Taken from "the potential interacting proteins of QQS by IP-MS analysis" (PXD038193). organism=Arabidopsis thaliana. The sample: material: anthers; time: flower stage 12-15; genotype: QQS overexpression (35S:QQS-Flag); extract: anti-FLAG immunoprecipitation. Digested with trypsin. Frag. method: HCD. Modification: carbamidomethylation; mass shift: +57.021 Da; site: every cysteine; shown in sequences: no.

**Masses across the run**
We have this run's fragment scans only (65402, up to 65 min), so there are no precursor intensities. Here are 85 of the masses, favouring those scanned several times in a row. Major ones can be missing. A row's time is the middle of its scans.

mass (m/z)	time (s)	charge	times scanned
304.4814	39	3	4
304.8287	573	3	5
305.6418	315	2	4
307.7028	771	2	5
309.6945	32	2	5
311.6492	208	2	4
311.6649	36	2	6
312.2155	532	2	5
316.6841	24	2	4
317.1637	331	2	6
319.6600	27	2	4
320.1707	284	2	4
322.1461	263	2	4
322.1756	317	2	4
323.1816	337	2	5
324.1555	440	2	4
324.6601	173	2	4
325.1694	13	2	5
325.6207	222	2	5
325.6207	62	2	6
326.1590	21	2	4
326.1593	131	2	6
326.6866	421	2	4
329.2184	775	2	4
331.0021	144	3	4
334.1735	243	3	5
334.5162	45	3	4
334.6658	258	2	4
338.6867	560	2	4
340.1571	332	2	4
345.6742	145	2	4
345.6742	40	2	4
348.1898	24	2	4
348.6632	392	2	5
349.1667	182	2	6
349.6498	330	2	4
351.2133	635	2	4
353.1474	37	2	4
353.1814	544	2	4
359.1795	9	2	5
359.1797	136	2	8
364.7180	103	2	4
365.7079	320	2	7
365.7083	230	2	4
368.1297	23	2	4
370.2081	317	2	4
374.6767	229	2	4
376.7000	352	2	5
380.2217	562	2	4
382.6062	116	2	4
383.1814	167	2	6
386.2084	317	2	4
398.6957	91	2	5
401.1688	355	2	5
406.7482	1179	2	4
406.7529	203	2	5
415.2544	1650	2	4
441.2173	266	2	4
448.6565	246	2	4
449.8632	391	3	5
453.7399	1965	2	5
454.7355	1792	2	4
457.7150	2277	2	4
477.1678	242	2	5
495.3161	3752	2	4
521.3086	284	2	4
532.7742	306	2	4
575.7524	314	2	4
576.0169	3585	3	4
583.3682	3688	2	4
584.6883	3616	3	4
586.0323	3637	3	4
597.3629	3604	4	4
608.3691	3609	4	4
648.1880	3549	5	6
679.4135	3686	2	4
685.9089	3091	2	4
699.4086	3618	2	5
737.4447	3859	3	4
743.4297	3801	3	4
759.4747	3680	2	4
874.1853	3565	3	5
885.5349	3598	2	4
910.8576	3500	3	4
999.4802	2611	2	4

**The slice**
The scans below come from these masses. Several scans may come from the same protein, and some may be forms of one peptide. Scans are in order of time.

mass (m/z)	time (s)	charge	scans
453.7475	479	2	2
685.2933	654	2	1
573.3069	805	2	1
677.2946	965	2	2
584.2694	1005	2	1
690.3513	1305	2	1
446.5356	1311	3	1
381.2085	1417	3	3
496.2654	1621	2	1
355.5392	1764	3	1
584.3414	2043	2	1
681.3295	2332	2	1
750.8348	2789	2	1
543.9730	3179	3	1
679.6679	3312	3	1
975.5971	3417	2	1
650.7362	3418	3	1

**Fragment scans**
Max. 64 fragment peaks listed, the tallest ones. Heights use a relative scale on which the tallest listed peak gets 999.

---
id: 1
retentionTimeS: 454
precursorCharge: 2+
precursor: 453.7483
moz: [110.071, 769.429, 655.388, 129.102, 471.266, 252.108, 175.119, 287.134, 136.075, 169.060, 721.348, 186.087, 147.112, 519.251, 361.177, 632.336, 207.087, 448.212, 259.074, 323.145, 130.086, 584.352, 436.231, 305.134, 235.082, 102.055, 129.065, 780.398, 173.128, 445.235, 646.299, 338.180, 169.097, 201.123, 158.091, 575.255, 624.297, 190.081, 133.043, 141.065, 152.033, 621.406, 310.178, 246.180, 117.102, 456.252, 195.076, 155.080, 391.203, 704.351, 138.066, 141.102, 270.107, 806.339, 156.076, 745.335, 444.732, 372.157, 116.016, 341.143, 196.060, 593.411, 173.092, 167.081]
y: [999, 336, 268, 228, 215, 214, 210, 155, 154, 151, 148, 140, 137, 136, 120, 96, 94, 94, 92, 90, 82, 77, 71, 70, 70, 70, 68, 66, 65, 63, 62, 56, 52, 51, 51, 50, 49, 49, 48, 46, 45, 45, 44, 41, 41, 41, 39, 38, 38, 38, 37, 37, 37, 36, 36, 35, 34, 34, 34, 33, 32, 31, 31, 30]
Proposed sequence: HNALPAQR [very strong, 99%]
Source protein: Agmatine deiminase (AIH, Q8GWW7)
Annotated peaks: 175.119 [y1+]; 471.266 [y4+]; 584.352 [y5+]; 655.388 [y6+]; 769.429 [y7+]; 252.108 [b2+]; 323.145 [b3+]; 436.231 [b4+]; 158.091 [y1-NH3+]; 235.082 [b2-NH3+]; 305.134 [b3-H2O+]; 445.235 [precursor-NH3++]; 141.102 [PA-CO internal]; 169.097 [PA internal]; 186.087 [NA internal]; 110.071 [Imm-H]

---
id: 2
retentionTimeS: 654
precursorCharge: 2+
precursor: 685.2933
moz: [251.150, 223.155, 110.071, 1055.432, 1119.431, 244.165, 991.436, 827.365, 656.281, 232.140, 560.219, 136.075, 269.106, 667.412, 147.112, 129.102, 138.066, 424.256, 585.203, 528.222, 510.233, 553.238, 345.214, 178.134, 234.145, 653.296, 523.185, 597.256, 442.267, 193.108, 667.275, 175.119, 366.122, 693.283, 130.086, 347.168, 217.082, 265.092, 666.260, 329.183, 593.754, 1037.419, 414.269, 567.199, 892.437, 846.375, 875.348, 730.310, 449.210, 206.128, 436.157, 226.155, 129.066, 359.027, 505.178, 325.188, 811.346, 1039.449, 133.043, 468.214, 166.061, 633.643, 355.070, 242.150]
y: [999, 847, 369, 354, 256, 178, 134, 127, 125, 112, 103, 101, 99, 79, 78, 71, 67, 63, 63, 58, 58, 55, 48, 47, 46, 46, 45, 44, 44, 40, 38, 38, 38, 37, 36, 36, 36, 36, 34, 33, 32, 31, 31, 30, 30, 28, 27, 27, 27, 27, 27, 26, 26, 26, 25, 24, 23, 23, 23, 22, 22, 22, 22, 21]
Proposed sequence: HLPM(ox)YDEM(ox)SSK [very strong, 99%]
Source protein: Adenosine kinase 2 (ADK2, Q9LZG0)
Annotated peaks: 147.112 [y1+]; 234.145 [y2+]; 468.214 [y4+]; 597.256 [y5+]; 875.348 [y7+]; 1119.431 [y9+]; 560.219 [y9++]; 251.150 [b2+]; 129.102 [y1-H2O+]; 130.086 [y1-NH3+]; 811.346 [y7-CH4SO+]; 1055.432 [y9-CH4SO+]; 528.222 [y9-CH4SO++]; 223.155 [a2+]; 653.296 [precursor-CH4SO++]; 523.185 [PM(ox)YD internal]; 110.071 [Imm-H]; 136.075 [Imm-Y]

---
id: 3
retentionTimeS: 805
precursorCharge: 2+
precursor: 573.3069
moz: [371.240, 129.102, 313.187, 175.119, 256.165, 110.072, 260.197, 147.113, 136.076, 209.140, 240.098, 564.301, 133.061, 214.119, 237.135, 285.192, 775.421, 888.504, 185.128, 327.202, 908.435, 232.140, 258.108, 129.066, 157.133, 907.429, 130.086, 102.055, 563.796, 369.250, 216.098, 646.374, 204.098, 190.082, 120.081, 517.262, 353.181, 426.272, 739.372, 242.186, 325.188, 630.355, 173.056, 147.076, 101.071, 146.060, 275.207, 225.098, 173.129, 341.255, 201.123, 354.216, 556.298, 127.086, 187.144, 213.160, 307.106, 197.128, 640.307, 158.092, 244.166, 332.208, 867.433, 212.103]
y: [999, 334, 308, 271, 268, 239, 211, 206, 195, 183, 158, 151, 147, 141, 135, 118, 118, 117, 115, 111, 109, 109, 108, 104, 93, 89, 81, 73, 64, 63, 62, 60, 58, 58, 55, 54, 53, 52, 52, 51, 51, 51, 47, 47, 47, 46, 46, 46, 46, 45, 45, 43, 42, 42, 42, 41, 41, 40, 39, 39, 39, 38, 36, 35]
Proposed sequence: EQIEEELKK [very strong, 99%]
Source protein: Agmatine deiminase (AIH, Q8GWW7)
Annotated peaks: 147.113 [y1+]; 275.207 [y2+]; 646.374 [y5+]; 775.421 [y6+]; 888.504 [y7+]; 258.108 [b2+]; 129.102 [y1-H2O+]; 130.086 [y1-NH3+]; 240.098 [b2-H2O+]; 353.181 [b3-H2O+]; 102.055 [a1+]; 564.301 [precursor-H2O++]; 101.071 [Imm-Q]

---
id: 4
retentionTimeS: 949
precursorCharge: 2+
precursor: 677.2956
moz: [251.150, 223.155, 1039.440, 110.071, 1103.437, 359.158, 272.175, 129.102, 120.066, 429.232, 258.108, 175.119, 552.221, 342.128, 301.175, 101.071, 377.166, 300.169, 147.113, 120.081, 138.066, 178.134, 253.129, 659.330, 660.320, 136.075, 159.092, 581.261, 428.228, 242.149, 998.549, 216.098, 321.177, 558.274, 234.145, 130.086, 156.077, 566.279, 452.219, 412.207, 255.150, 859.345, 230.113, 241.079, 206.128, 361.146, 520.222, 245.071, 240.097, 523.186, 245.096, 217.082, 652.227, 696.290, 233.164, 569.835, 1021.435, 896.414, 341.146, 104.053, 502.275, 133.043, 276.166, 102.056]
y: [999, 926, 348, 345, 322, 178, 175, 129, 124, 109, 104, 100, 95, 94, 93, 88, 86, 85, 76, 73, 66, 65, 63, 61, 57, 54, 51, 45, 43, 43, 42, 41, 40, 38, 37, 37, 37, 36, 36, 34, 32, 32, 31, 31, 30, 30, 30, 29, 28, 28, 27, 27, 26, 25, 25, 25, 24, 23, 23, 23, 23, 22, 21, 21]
Compared with scan 2, the neutral mass is about 16.00 Da lighter. The peaks in common include that scan's b2+, y1+ and y2+. Shifted by that mass, divided by the ion's charge: scan 2's y4+ to 452.219, y5+ to 581.261, y7+ to 859.345, y9+ to 1103.437, y9++ to 552.221.
Proposed sequence: HLPM(ox)YDEMSSK [very strong, 99%]
Source protein: Adenosine kinase 2 (ADK2, Q9LZG0)
Annotated peaks: 147.113 [y1+]; 234.145 [y2+]; 321.177 [y3+]; 452.219 [y4+]; 581.261 [y5+]; 696.290 [y6+]; 859.345 [y7+]; 1103.437 [y9+]; 552.221 [y9++]; 251.150 [b2+]; 129.102 [y1-H2O+]; 130.086 [y1-NH3+]; 1039.440 [y9-CH4SO+]; 520.222 [y9-CH4SO++]; 223.155 [a2+]; 245.096 [PM(ox) internal]; 523.186 [PM(ox)YD internal]; 652.227 [PM(ox)YDE internal]; 102.056 [Imm-E]; 104.053 [Imm-M]; 110.071 [Imm-H]; 136.075 [Imm-Y]

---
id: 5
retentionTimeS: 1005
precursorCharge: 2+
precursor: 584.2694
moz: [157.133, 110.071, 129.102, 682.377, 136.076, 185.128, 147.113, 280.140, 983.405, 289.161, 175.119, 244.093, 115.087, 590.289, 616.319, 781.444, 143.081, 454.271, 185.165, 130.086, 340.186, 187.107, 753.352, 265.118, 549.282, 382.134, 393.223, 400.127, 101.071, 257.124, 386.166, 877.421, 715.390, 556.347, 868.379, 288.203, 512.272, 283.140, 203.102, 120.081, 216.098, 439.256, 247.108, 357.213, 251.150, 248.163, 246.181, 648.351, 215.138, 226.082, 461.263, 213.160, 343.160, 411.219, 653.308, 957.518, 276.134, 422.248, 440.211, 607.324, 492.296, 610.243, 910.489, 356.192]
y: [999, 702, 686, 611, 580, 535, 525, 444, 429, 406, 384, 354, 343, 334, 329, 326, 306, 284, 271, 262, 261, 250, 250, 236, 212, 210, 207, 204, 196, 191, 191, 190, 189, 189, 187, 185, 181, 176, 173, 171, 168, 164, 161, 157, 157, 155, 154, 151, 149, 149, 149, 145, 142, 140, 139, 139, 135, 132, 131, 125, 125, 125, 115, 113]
Proposed sequence: ALDDYSVDNR [very strong, 99%]
Source protein: Tubulin-folding cofactor D (TFCD, Q8L5R3)
Annotated peaks: 175.119 [y1+]; 289.161 [y2+]; 590.289 [y5+]; 753.352 [y6+]; 868.379 [y7+]; 983.405 [y8+]; 185.128 [b2+]; 157.133 [a2+]; 136.076 [Imm-Y]
Another precursor seems to contribute: AANEVVATYTK, charge 2, m/z 583.81; its peaks: 143.081 [b2+]; 147.113 [y1+]; 257.124 [b3+]; 386.166 [b4+]; 512.272 [y4+]; 682.377 [y6+]; 781.444 [y7+]; 910.489 [y8+]

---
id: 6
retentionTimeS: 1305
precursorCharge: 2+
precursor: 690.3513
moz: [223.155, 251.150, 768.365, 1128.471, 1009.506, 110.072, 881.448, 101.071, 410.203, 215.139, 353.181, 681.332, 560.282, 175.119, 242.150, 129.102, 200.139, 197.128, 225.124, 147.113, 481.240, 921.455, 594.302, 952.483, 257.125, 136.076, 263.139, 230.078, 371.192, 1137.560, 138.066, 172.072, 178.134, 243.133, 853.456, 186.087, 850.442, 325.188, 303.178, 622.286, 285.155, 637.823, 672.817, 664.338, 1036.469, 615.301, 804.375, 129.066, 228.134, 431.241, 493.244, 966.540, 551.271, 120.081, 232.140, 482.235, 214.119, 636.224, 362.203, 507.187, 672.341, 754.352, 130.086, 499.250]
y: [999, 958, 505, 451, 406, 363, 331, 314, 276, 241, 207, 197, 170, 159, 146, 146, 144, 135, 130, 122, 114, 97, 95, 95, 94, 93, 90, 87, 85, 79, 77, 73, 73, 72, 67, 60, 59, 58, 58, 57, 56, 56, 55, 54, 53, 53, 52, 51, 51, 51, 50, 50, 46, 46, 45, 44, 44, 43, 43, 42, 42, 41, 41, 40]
Proposed sequence: ELQGALSSYQQR [very strong, 99%]
Source protein: Probable calcium-binding protein CML50 (CML50, Q9FYE4)
Annotated peaks: 175.119 [y1+]; 303.178 [y2+]; 431.241 [y3+]; 594.302 [y4+]; 681.332 [y5+]; 768.365 [y6+]; 881.448 [y7+]; 952.483 [y8+]; 1009.506 [y9+]; 1137.560 [y10+]; 243.133 [b2+]; 371.192 [b3+]; 499.250 [b5+]; 560.282 [y10-H2O++]; 225.124 [b2-H2O+]; 353.181 [b3-H2O+]; 410.203 [b4-H2O+]; 481.240 [b5-H2O+]; 215.139 [a2+]; 242.150 [GAL internal]; 257.125 [QGA internal]; 101.071 [Imm-Q]; 136.076 [Imm-Y]
Another precursor seems to contribute: HLPMYDEMSQK, charge 2, m/z 689.81; its peaks: 147.113 [y1+]; 251.150 [b2+]; 362.203 [y3+]; 493.244 [y4+]; 622.286 [y5+]; 1128.471 [y9+]

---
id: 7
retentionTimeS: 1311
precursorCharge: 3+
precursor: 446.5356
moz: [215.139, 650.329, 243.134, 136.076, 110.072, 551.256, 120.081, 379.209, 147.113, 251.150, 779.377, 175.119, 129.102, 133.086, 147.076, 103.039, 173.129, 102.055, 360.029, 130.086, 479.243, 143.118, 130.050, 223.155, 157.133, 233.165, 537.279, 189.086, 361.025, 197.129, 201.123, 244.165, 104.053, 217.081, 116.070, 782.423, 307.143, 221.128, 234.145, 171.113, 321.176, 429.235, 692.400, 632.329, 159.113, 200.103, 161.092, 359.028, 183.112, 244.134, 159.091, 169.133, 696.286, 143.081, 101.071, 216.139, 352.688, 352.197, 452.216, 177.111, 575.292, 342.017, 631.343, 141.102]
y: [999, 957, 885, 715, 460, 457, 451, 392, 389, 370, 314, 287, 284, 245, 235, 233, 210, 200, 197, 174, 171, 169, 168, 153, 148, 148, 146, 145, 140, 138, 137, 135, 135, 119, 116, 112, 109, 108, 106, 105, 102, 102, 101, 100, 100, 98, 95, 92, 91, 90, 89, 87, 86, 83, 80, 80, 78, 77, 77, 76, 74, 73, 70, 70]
Relative to scan 4, the neutral mass is about 15.99 Da lighter. Recurring here: that scan's b2+, y1+, y2+, y3+, y4+ and y6+.
Proposed sequence: HLPMYDEMSSK [very strong, 99%]
Source protein: Adenosine kinase 2 (ADK2, Q9LZG0)
Annotated peaks: 147.113 [y1+]; 234.145 [y2+]; 321.176 [y3+]; 161.092 [y3++]; 452.216 [y4+]; 696.286 [y6+]; 251.150 [b2+]; 479.243 [b4+]; 129.102 [y1-H2O+]; 130.086 [y1-NH3+]; 223.155 [a2+]; 102.055 [Imm-E]; 104.053 [Imm-M]; 110.072 [Imm-H]; 136.076 [Imm-Y]

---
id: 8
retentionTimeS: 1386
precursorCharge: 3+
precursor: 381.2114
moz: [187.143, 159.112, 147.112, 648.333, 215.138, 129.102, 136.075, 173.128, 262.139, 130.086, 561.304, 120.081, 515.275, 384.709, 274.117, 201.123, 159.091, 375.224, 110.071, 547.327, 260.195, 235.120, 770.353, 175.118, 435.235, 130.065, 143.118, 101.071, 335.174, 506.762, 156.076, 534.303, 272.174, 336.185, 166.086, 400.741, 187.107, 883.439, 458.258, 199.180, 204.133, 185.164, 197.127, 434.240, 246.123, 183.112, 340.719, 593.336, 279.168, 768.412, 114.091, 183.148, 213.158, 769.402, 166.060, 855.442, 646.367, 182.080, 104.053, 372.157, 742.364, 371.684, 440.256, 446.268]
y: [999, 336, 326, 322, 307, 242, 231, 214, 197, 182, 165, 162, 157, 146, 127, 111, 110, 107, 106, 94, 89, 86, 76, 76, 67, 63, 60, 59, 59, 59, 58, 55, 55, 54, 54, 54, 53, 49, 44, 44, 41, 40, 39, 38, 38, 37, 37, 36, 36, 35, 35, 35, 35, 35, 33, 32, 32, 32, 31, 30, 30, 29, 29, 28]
Proposed sequence: SVSVPHVPYR selected as M+1 [strong, 95%]
Source protein: Tubulin-folding cofactor D (TFCD, Q8L5R3)
Annotated peaks: 175.118 [y1+]; 435.235 [y3+]; 534.303 [y4+]; 336.185 [y5++]; 768.412 [y6+]; 384.709 [y6++]; 434.240 [y7++]; 187.107 [b2+]; 159.112 [a2+]; 110.071 [Imm-H]; 136.075 [Imm-Y]

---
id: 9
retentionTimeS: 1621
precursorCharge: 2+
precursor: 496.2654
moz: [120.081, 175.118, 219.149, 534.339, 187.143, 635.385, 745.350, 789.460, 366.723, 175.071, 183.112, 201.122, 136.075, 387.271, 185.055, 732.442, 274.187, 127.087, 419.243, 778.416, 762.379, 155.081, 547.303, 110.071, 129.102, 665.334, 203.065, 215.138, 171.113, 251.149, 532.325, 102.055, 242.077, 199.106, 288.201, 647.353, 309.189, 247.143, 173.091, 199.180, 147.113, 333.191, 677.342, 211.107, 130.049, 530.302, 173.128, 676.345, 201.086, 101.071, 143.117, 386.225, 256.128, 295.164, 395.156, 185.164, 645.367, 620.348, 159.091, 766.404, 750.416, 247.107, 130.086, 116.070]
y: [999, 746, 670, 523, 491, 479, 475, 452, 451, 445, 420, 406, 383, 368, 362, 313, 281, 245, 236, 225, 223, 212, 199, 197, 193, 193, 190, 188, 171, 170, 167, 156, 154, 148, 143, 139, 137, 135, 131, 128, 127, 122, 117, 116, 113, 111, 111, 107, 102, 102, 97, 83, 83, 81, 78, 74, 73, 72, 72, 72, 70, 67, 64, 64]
Proposed sequence: DSGPTFIVR [very strong, 99%]
Source protein: Agmatine deiminase (AIH, Q8GWW7)
Annotated peaks: 175.118 [y1+]; 274.187 [y2+]; 387.271 [y3+]; 534.339 [y4+]; 635.385 [y5+]; 732.442 [y6+]; 366.723 [y6++]; 789.460 [y7+]; 203.065 [b2+]; 309.189 [y5-H2O++]; 386.225 [y7-H2O++]; 185.055 [b2-H2O+]; 242.077 [b3-H2O+]; 175.071 [a2+]; 127.087 [GP-CO internal]; 155.081 [GP internal]; 171.113 [PT-CO internal]; 199.106 [PT internal]; 256.128 [GPT internal]; 120.081 [Imm-F]

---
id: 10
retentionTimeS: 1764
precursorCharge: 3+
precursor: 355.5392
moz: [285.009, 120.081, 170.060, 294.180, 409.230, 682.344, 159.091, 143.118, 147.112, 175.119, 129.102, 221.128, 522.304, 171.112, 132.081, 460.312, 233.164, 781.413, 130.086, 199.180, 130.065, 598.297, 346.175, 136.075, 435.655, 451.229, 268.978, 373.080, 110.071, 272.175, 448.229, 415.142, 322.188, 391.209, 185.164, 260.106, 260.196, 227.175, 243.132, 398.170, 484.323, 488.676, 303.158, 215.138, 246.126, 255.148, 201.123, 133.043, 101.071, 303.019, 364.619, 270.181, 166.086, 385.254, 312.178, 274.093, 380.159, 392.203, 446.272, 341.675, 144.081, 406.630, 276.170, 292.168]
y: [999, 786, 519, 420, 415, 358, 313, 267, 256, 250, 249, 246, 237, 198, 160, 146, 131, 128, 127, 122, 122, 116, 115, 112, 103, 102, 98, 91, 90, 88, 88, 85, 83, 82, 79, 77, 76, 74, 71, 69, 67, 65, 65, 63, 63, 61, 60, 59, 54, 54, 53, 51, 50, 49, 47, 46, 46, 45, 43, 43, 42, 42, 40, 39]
Proposed sequence: IGLVCLPHR [very strong, 99%]
Source protein: Tubulin-folding cofactor D (TFCD, Q8L5R3)
Annotated peaks: 175.119 [y1+]; 312.178 [y2+]; 409.230 [y3+]; 682.344 [y5+]; 341.675 [y5++]; 781.413 [y6+]; 391.209 [y6++]; 171.112 [b2+]; 392.203 [y3-NH3+]; 143.118 [a2+]; 270.181 [GLV internal]; 110.071 [Imm-H]; 133.043 [Imm-C(cam)]

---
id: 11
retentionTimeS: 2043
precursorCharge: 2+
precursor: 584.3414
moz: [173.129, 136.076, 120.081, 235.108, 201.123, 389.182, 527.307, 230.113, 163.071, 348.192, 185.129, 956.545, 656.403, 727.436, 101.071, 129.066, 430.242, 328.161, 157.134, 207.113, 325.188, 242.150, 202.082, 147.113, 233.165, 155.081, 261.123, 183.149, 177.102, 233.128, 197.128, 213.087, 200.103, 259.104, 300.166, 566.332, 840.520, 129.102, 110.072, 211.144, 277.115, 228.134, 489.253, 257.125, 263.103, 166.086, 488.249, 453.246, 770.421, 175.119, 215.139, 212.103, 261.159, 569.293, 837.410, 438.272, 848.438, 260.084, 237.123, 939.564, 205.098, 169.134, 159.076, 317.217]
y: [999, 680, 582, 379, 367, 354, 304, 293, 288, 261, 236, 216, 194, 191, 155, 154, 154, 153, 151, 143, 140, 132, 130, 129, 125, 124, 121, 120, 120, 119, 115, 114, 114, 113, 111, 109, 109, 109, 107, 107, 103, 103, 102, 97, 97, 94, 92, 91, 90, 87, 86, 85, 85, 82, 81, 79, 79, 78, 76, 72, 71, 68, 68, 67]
Proposed sequence: GAAGAIAPEILGK [strong, 90%]
Source protein: Photosystem I chlorophyll a/b-binding protein 3-1, chloroplastic (LHCA3, Q9SY97)
Annotated peaks: 147.113 [y1+]; 317.217 [y3+]; 656.403 [y6+]; 727.436 [y7+]; 840.520 [y8+]; 129.066 [b2+]; 200.103 [b3+]; 257.125 [b4+]; 328.161 [b5+]; 129.102 [y1-H2O+]; 101.071 [a2+]; 300.166 [a5+]

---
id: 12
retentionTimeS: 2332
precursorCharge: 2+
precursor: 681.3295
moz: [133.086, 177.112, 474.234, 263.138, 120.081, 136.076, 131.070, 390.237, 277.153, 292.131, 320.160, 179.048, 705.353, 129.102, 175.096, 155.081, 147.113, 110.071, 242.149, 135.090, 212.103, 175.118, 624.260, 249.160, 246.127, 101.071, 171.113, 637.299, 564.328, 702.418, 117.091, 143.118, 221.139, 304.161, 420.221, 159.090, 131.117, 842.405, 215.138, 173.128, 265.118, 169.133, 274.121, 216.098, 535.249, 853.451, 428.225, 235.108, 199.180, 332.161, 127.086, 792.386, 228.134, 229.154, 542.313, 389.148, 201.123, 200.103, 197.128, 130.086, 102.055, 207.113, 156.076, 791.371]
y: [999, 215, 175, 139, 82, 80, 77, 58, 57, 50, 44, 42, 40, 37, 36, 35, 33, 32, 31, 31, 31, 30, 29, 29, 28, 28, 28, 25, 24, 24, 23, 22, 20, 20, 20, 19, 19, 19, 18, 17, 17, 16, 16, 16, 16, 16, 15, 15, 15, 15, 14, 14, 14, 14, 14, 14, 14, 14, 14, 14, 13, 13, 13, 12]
Proposed sequence: GLAGSGNPAYPGGPF [moderate, 65%]
Source protein: Photosystem I chlorophyll a/b-binding protein 3-1, chloroplastic (LHCA3, Q9SY97), if the peptide is right
Annotated peaks: 263.138 [y2+]; 320.160 [y3+]; 474.234 [y5+]; 637.299 [y6+]; 171.113 [b2+]; 242.149 [b3+]; 143.118 [a2+]; 212.103 [PGG internal]; 216.098 [AGS internal]; 332.161 [PAY internal]; 120.081 [Imm-F]; 136.076 [Imm-Y]

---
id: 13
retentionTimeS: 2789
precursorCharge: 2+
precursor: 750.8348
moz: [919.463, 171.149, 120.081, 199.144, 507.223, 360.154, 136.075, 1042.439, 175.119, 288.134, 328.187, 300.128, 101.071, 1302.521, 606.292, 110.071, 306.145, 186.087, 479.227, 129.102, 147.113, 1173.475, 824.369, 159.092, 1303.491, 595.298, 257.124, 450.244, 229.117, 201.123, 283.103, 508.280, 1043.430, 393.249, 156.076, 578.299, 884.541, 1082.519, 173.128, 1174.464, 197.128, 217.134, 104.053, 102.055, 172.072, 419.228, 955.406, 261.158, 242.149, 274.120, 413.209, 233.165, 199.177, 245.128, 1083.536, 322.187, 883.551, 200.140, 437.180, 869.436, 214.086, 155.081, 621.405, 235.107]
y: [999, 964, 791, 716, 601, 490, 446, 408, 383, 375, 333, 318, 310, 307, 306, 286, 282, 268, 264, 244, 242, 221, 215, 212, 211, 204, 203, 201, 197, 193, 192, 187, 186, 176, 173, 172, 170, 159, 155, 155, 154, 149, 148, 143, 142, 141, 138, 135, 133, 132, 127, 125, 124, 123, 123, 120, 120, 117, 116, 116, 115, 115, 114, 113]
Proposed sequence: VVEMSMNDSWFR [very strong, 99%]
Source protein: Agmatine deiminase (AIH, Q8GWW7)
Annotated peaks: 175.119 [y1+]; 322.187 [y2+]; 595.298 [y4+]; 824.369 [y6+]; 955.406 [y7+]; 1042.439 [y8+]; 1173.475 [y9+]; 1302.521 [y10+]; 199.144 [b2+]; 328.187 [b3+]; 171.149 [a2+]; 102.055 [Imm-E]; 104.053 [Imm-M]; 120.081 [Imm-F]; 159.092 [Imm-W]

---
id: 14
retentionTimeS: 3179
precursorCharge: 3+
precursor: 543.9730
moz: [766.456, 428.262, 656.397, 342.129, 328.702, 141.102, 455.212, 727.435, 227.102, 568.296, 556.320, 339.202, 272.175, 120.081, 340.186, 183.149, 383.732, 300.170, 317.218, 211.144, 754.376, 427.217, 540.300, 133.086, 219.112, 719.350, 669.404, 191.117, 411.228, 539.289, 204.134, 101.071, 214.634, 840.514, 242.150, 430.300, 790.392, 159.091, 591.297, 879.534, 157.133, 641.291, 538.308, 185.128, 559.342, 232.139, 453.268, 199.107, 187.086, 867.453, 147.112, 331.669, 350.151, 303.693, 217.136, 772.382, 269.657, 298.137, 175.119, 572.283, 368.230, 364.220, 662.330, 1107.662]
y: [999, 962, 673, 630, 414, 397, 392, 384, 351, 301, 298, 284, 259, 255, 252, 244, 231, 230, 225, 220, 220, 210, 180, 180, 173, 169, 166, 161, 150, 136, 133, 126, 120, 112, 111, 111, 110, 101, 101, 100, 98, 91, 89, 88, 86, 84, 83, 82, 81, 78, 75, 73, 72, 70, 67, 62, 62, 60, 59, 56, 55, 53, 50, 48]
Relative to scan 11, this peptide measures about 462.23 Da heavier. Recurring here: that scan's y1+, y3+, y6+, y7+ and y8+. Shifted by that mass: scan 11's b2+ to 591.297 (b6+ here), b3+ to 662.330 (b7+ here), b4+ to 719.350 (b8+ here), b5+ to 790.392 (b9+ here).
Proposed sequence: FAMLGAAGAIAPEILGK [very strong, 99%]
Source protein: Photosystem I chlorophyll a/b-binding protein 3-1, chloroplastic (LHCA3, Q9SY97)
Annotated peaks: 147.112 [y1+]; 204.134 [y2+]; 317.218 [y3+]; 430.300 [y4+]; 559.342 [y5+]; 656.397 [y6+]; 328.702 [y6++]; 727.435 [y7+]; 364.220 [y7++]; 840.514 [y8+]; 219.112 [b2+]; 350.151 [b3+]; 591.297 [b6+]; 662.330 [b7+]; 719.350 [b8+]; 790.392 [b9+]; 772.382 [b9-H2O+]; 191.117 [a2+]; 242.150 [LGA internal]; 298.137 [APE internal]; 340.186 [PEI internal]; 453.268 [PEIL internal]; 120.081 [Imm-F]

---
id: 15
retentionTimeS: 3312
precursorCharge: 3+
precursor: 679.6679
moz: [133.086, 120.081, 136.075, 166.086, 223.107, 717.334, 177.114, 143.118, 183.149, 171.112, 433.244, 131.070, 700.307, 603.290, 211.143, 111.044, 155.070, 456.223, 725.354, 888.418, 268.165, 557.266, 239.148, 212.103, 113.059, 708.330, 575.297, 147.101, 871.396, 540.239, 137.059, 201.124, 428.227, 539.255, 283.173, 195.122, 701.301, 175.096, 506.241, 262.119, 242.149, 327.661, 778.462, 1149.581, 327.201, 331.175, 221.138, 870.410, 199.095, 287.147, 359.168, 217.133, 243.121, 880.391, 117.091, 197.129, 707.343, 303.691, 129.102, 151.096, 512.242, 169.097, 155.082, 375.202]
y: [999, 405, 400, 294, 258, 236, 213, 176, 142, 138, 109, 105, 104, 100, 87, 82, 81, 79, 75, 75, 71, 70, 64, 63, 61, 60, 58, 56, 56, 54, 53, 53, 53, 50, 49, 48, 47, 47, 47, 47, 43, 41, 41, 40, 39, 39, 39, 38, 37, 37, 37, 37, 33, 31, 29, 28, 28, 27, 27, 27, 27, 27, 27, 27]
Proposed sequence: GLAGSGNPAYPGGPFFNPLGF [strong, 90%]
Source protein: Photosystem I chlorophyll a/b-binding protein 3-1, chloroplastic (LHCA3, Q9SY97)
Annotated peaks: 166.086 [y1+]; 223.107 [y2+]; 433.244 [y4+]; 171.112 [b2+]; 242.149 [b3+]; 557.266 [b7+]; 725.354 [b9+]; 888.418 [b10+]; 539.255 [b7-H2O+]; 540.239 [b7-NH3+]; 707.343 [b9-H2O+]; 708.330 [b9-NH3+]; 870.410 [b10-H2O+]; 871.396 [b10-NH3+]; 143.118 [a2+]; 212.103 [PGG internal]; 268.165 [PLG internal]; 359.168 [FNP internal]; 456.223 [PGGPF internal]; 506.241 [PFFN internal]; 603.290 [PFFNP internal]; 120.081 [Imm-F]; 136.075 [Imm-Y]

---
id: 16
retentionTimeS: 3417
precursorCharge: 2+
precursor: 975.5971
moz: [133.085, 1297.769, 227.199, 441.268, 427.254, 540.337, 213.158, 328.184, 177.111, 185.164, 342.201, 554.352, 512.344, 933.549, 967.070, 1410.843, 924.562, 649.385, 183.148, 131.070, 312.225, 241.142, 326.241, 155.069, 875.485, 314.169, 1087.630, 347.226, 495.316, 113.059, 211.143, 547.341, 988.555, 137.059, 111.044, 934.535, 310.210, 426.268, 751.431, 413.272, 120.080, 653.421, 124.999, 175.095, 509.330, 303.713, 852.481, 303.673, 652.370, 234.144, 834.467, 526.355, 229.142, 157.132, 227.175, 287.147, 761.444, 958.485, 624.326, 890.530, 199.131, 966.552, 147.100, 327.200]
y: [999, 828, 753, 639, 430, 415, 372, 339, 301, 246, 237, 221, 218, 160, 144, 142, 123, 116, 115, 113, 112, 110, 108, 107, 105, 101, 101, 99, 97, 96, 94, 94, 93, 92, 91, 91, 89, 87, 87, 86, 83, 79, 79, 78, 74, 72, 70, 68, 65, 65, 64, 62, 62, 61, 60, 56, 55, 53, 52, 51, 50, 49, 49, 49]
Proposed sequence: VLLDVLPIVLNDVTVLSK [very strong, 99%]
Source protein: Tubulin-folding cofactor D (TFCD, Q8L5R3)
Annotated peaks: 234.144 [y2+]; 347.226 [y3+]; 547.341 [y5+]; 761.444 [y7+]; 875.485 [y8+]; 988.555 [y9+]; 1087.630 [y10+]; 1297.769 [y12+]; 649.385 [y12++]; 1410.843 [y13+]; 213.158 [b2+]; 326.241 [b3+]; 441.268 [b4+]; 540.337 [b5+]; 653.421 [b6+]; 185.164 [a2+]; 413.272 [a4+]; 512.344 [a5+]; 967.070 [precursor-NH3++]; 310.210 [VLP internal]; 327.200 [VLN internal]; 328.184 [LDV internal]; 342.201 [LLD internal]

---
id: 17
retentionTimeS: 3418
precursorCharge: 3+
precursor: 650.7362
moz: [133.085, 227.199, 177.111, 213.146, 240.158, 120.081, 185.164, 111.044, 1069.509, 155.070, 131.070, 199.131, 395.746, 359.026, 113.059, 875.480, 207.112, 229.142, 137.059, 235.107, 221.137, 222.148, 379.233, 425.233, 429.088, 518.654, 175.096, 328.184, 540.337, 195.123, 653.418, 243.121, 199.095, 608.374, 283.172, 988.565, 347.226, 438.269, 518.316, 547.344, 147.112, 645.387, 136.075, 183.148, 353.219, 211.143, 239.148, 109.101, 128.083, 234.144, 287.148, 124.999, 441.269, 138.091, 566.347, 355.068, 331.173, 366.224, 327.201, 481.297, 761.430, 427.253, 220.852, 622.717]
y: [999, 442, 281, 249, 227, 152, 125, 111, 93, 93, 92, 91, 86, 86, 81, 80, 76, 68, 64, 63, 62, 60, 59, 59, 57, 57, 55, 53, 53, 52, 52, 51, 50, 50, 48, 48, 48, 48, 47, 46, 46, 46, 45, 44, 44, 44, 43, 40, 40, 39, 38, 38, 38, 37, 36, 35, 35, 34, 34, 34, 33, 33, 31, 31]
Same neutral mass as scan 16, at another charge and at about the same time. Shared peaks include scan 16's b5+, b6+, y2+, y3+, y5+, y7+, y8+ and y9+.
Proposed sequence: VLLDVLPIVLNDVTVLSK [strong, 90%]
Source protein: Tubulin-folding cofactor D (TFCD, Q8L5R3)
Annotated peaks: 147.112 [y1+]; 234.144 [y2+]; 347.226 [y3+]; 547.344 [y5+]; 761.430 [y7+]; 875.480 [y8+]; 988.565 [y9+]; 441.269 [b4+]; 540.337 [b5+]; 653.418 [b6+]; 185.164 [a2+]

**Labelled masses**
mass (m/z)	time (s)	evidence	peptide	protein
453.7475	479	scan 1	HNALPAQR	AIH
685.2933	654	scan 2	HLPM(ox)YDEM(ox)SSK	ADK2
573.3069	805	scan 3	EQIEEELKK	AIH
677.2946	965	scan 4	HLPM(ox)YDEMSSK	ADK2
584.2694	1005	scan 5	ALDDYSVDNR	TFCD
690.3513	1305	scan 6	ELQGALSSYQQR	CML50
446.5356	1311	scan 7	HLPMYDEMSSK	ADK2
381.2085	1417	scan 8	SVSVPHVPYR selected as M+1	TFCD
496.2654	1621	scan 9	DSGPTFIVR	AIH
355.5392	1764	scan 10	IGLVCLPHR	TFCD
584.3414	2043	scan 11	GAAGAIAPEILGK	LHCA3
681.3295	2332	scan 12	GLAGSGNPAYPGGPF (uncertain)	LHCA3, if the peptide is right
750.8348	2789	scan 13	VVEMSMNDSWFR	AIH
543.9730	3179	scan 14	FAMLGAAGAIAPEILGK	LHCA3
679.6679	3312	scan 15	GLAGSGNPAYPGGPFFNPLGF	LHCA3
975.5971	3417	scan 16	VLLDVLPIVLNDVTVLSK	TFCD
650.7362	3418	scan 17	VLLDVLPIVLNDVTVLSK	TFCD

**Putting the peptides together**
- Scans 1, 3, 9 and 13: 4 peptides of Agmatine deiminase (AIH, Q8GWW7). These scans cover residues 38-45, 82-102 and 193-201 of its 383 residues.
- Scans 5, 8, 10, 16 and 17: 4 peptides of Tubulin-folding cofactor D (TFCD, Q8L5R3). These scans cover residues 295-312, 333-341, 876-885 and 966-975 of its 1254 residues.
- Scans 11, 14 and 15: 3 peptides of Photosystem I chlorophyll a/b-binding protein 3-1, chloroplastic (LHCA3, Q9SY97). These scans cover residues 106-122 and 191-211 of its 273 residues. Scan 12 may belong here too.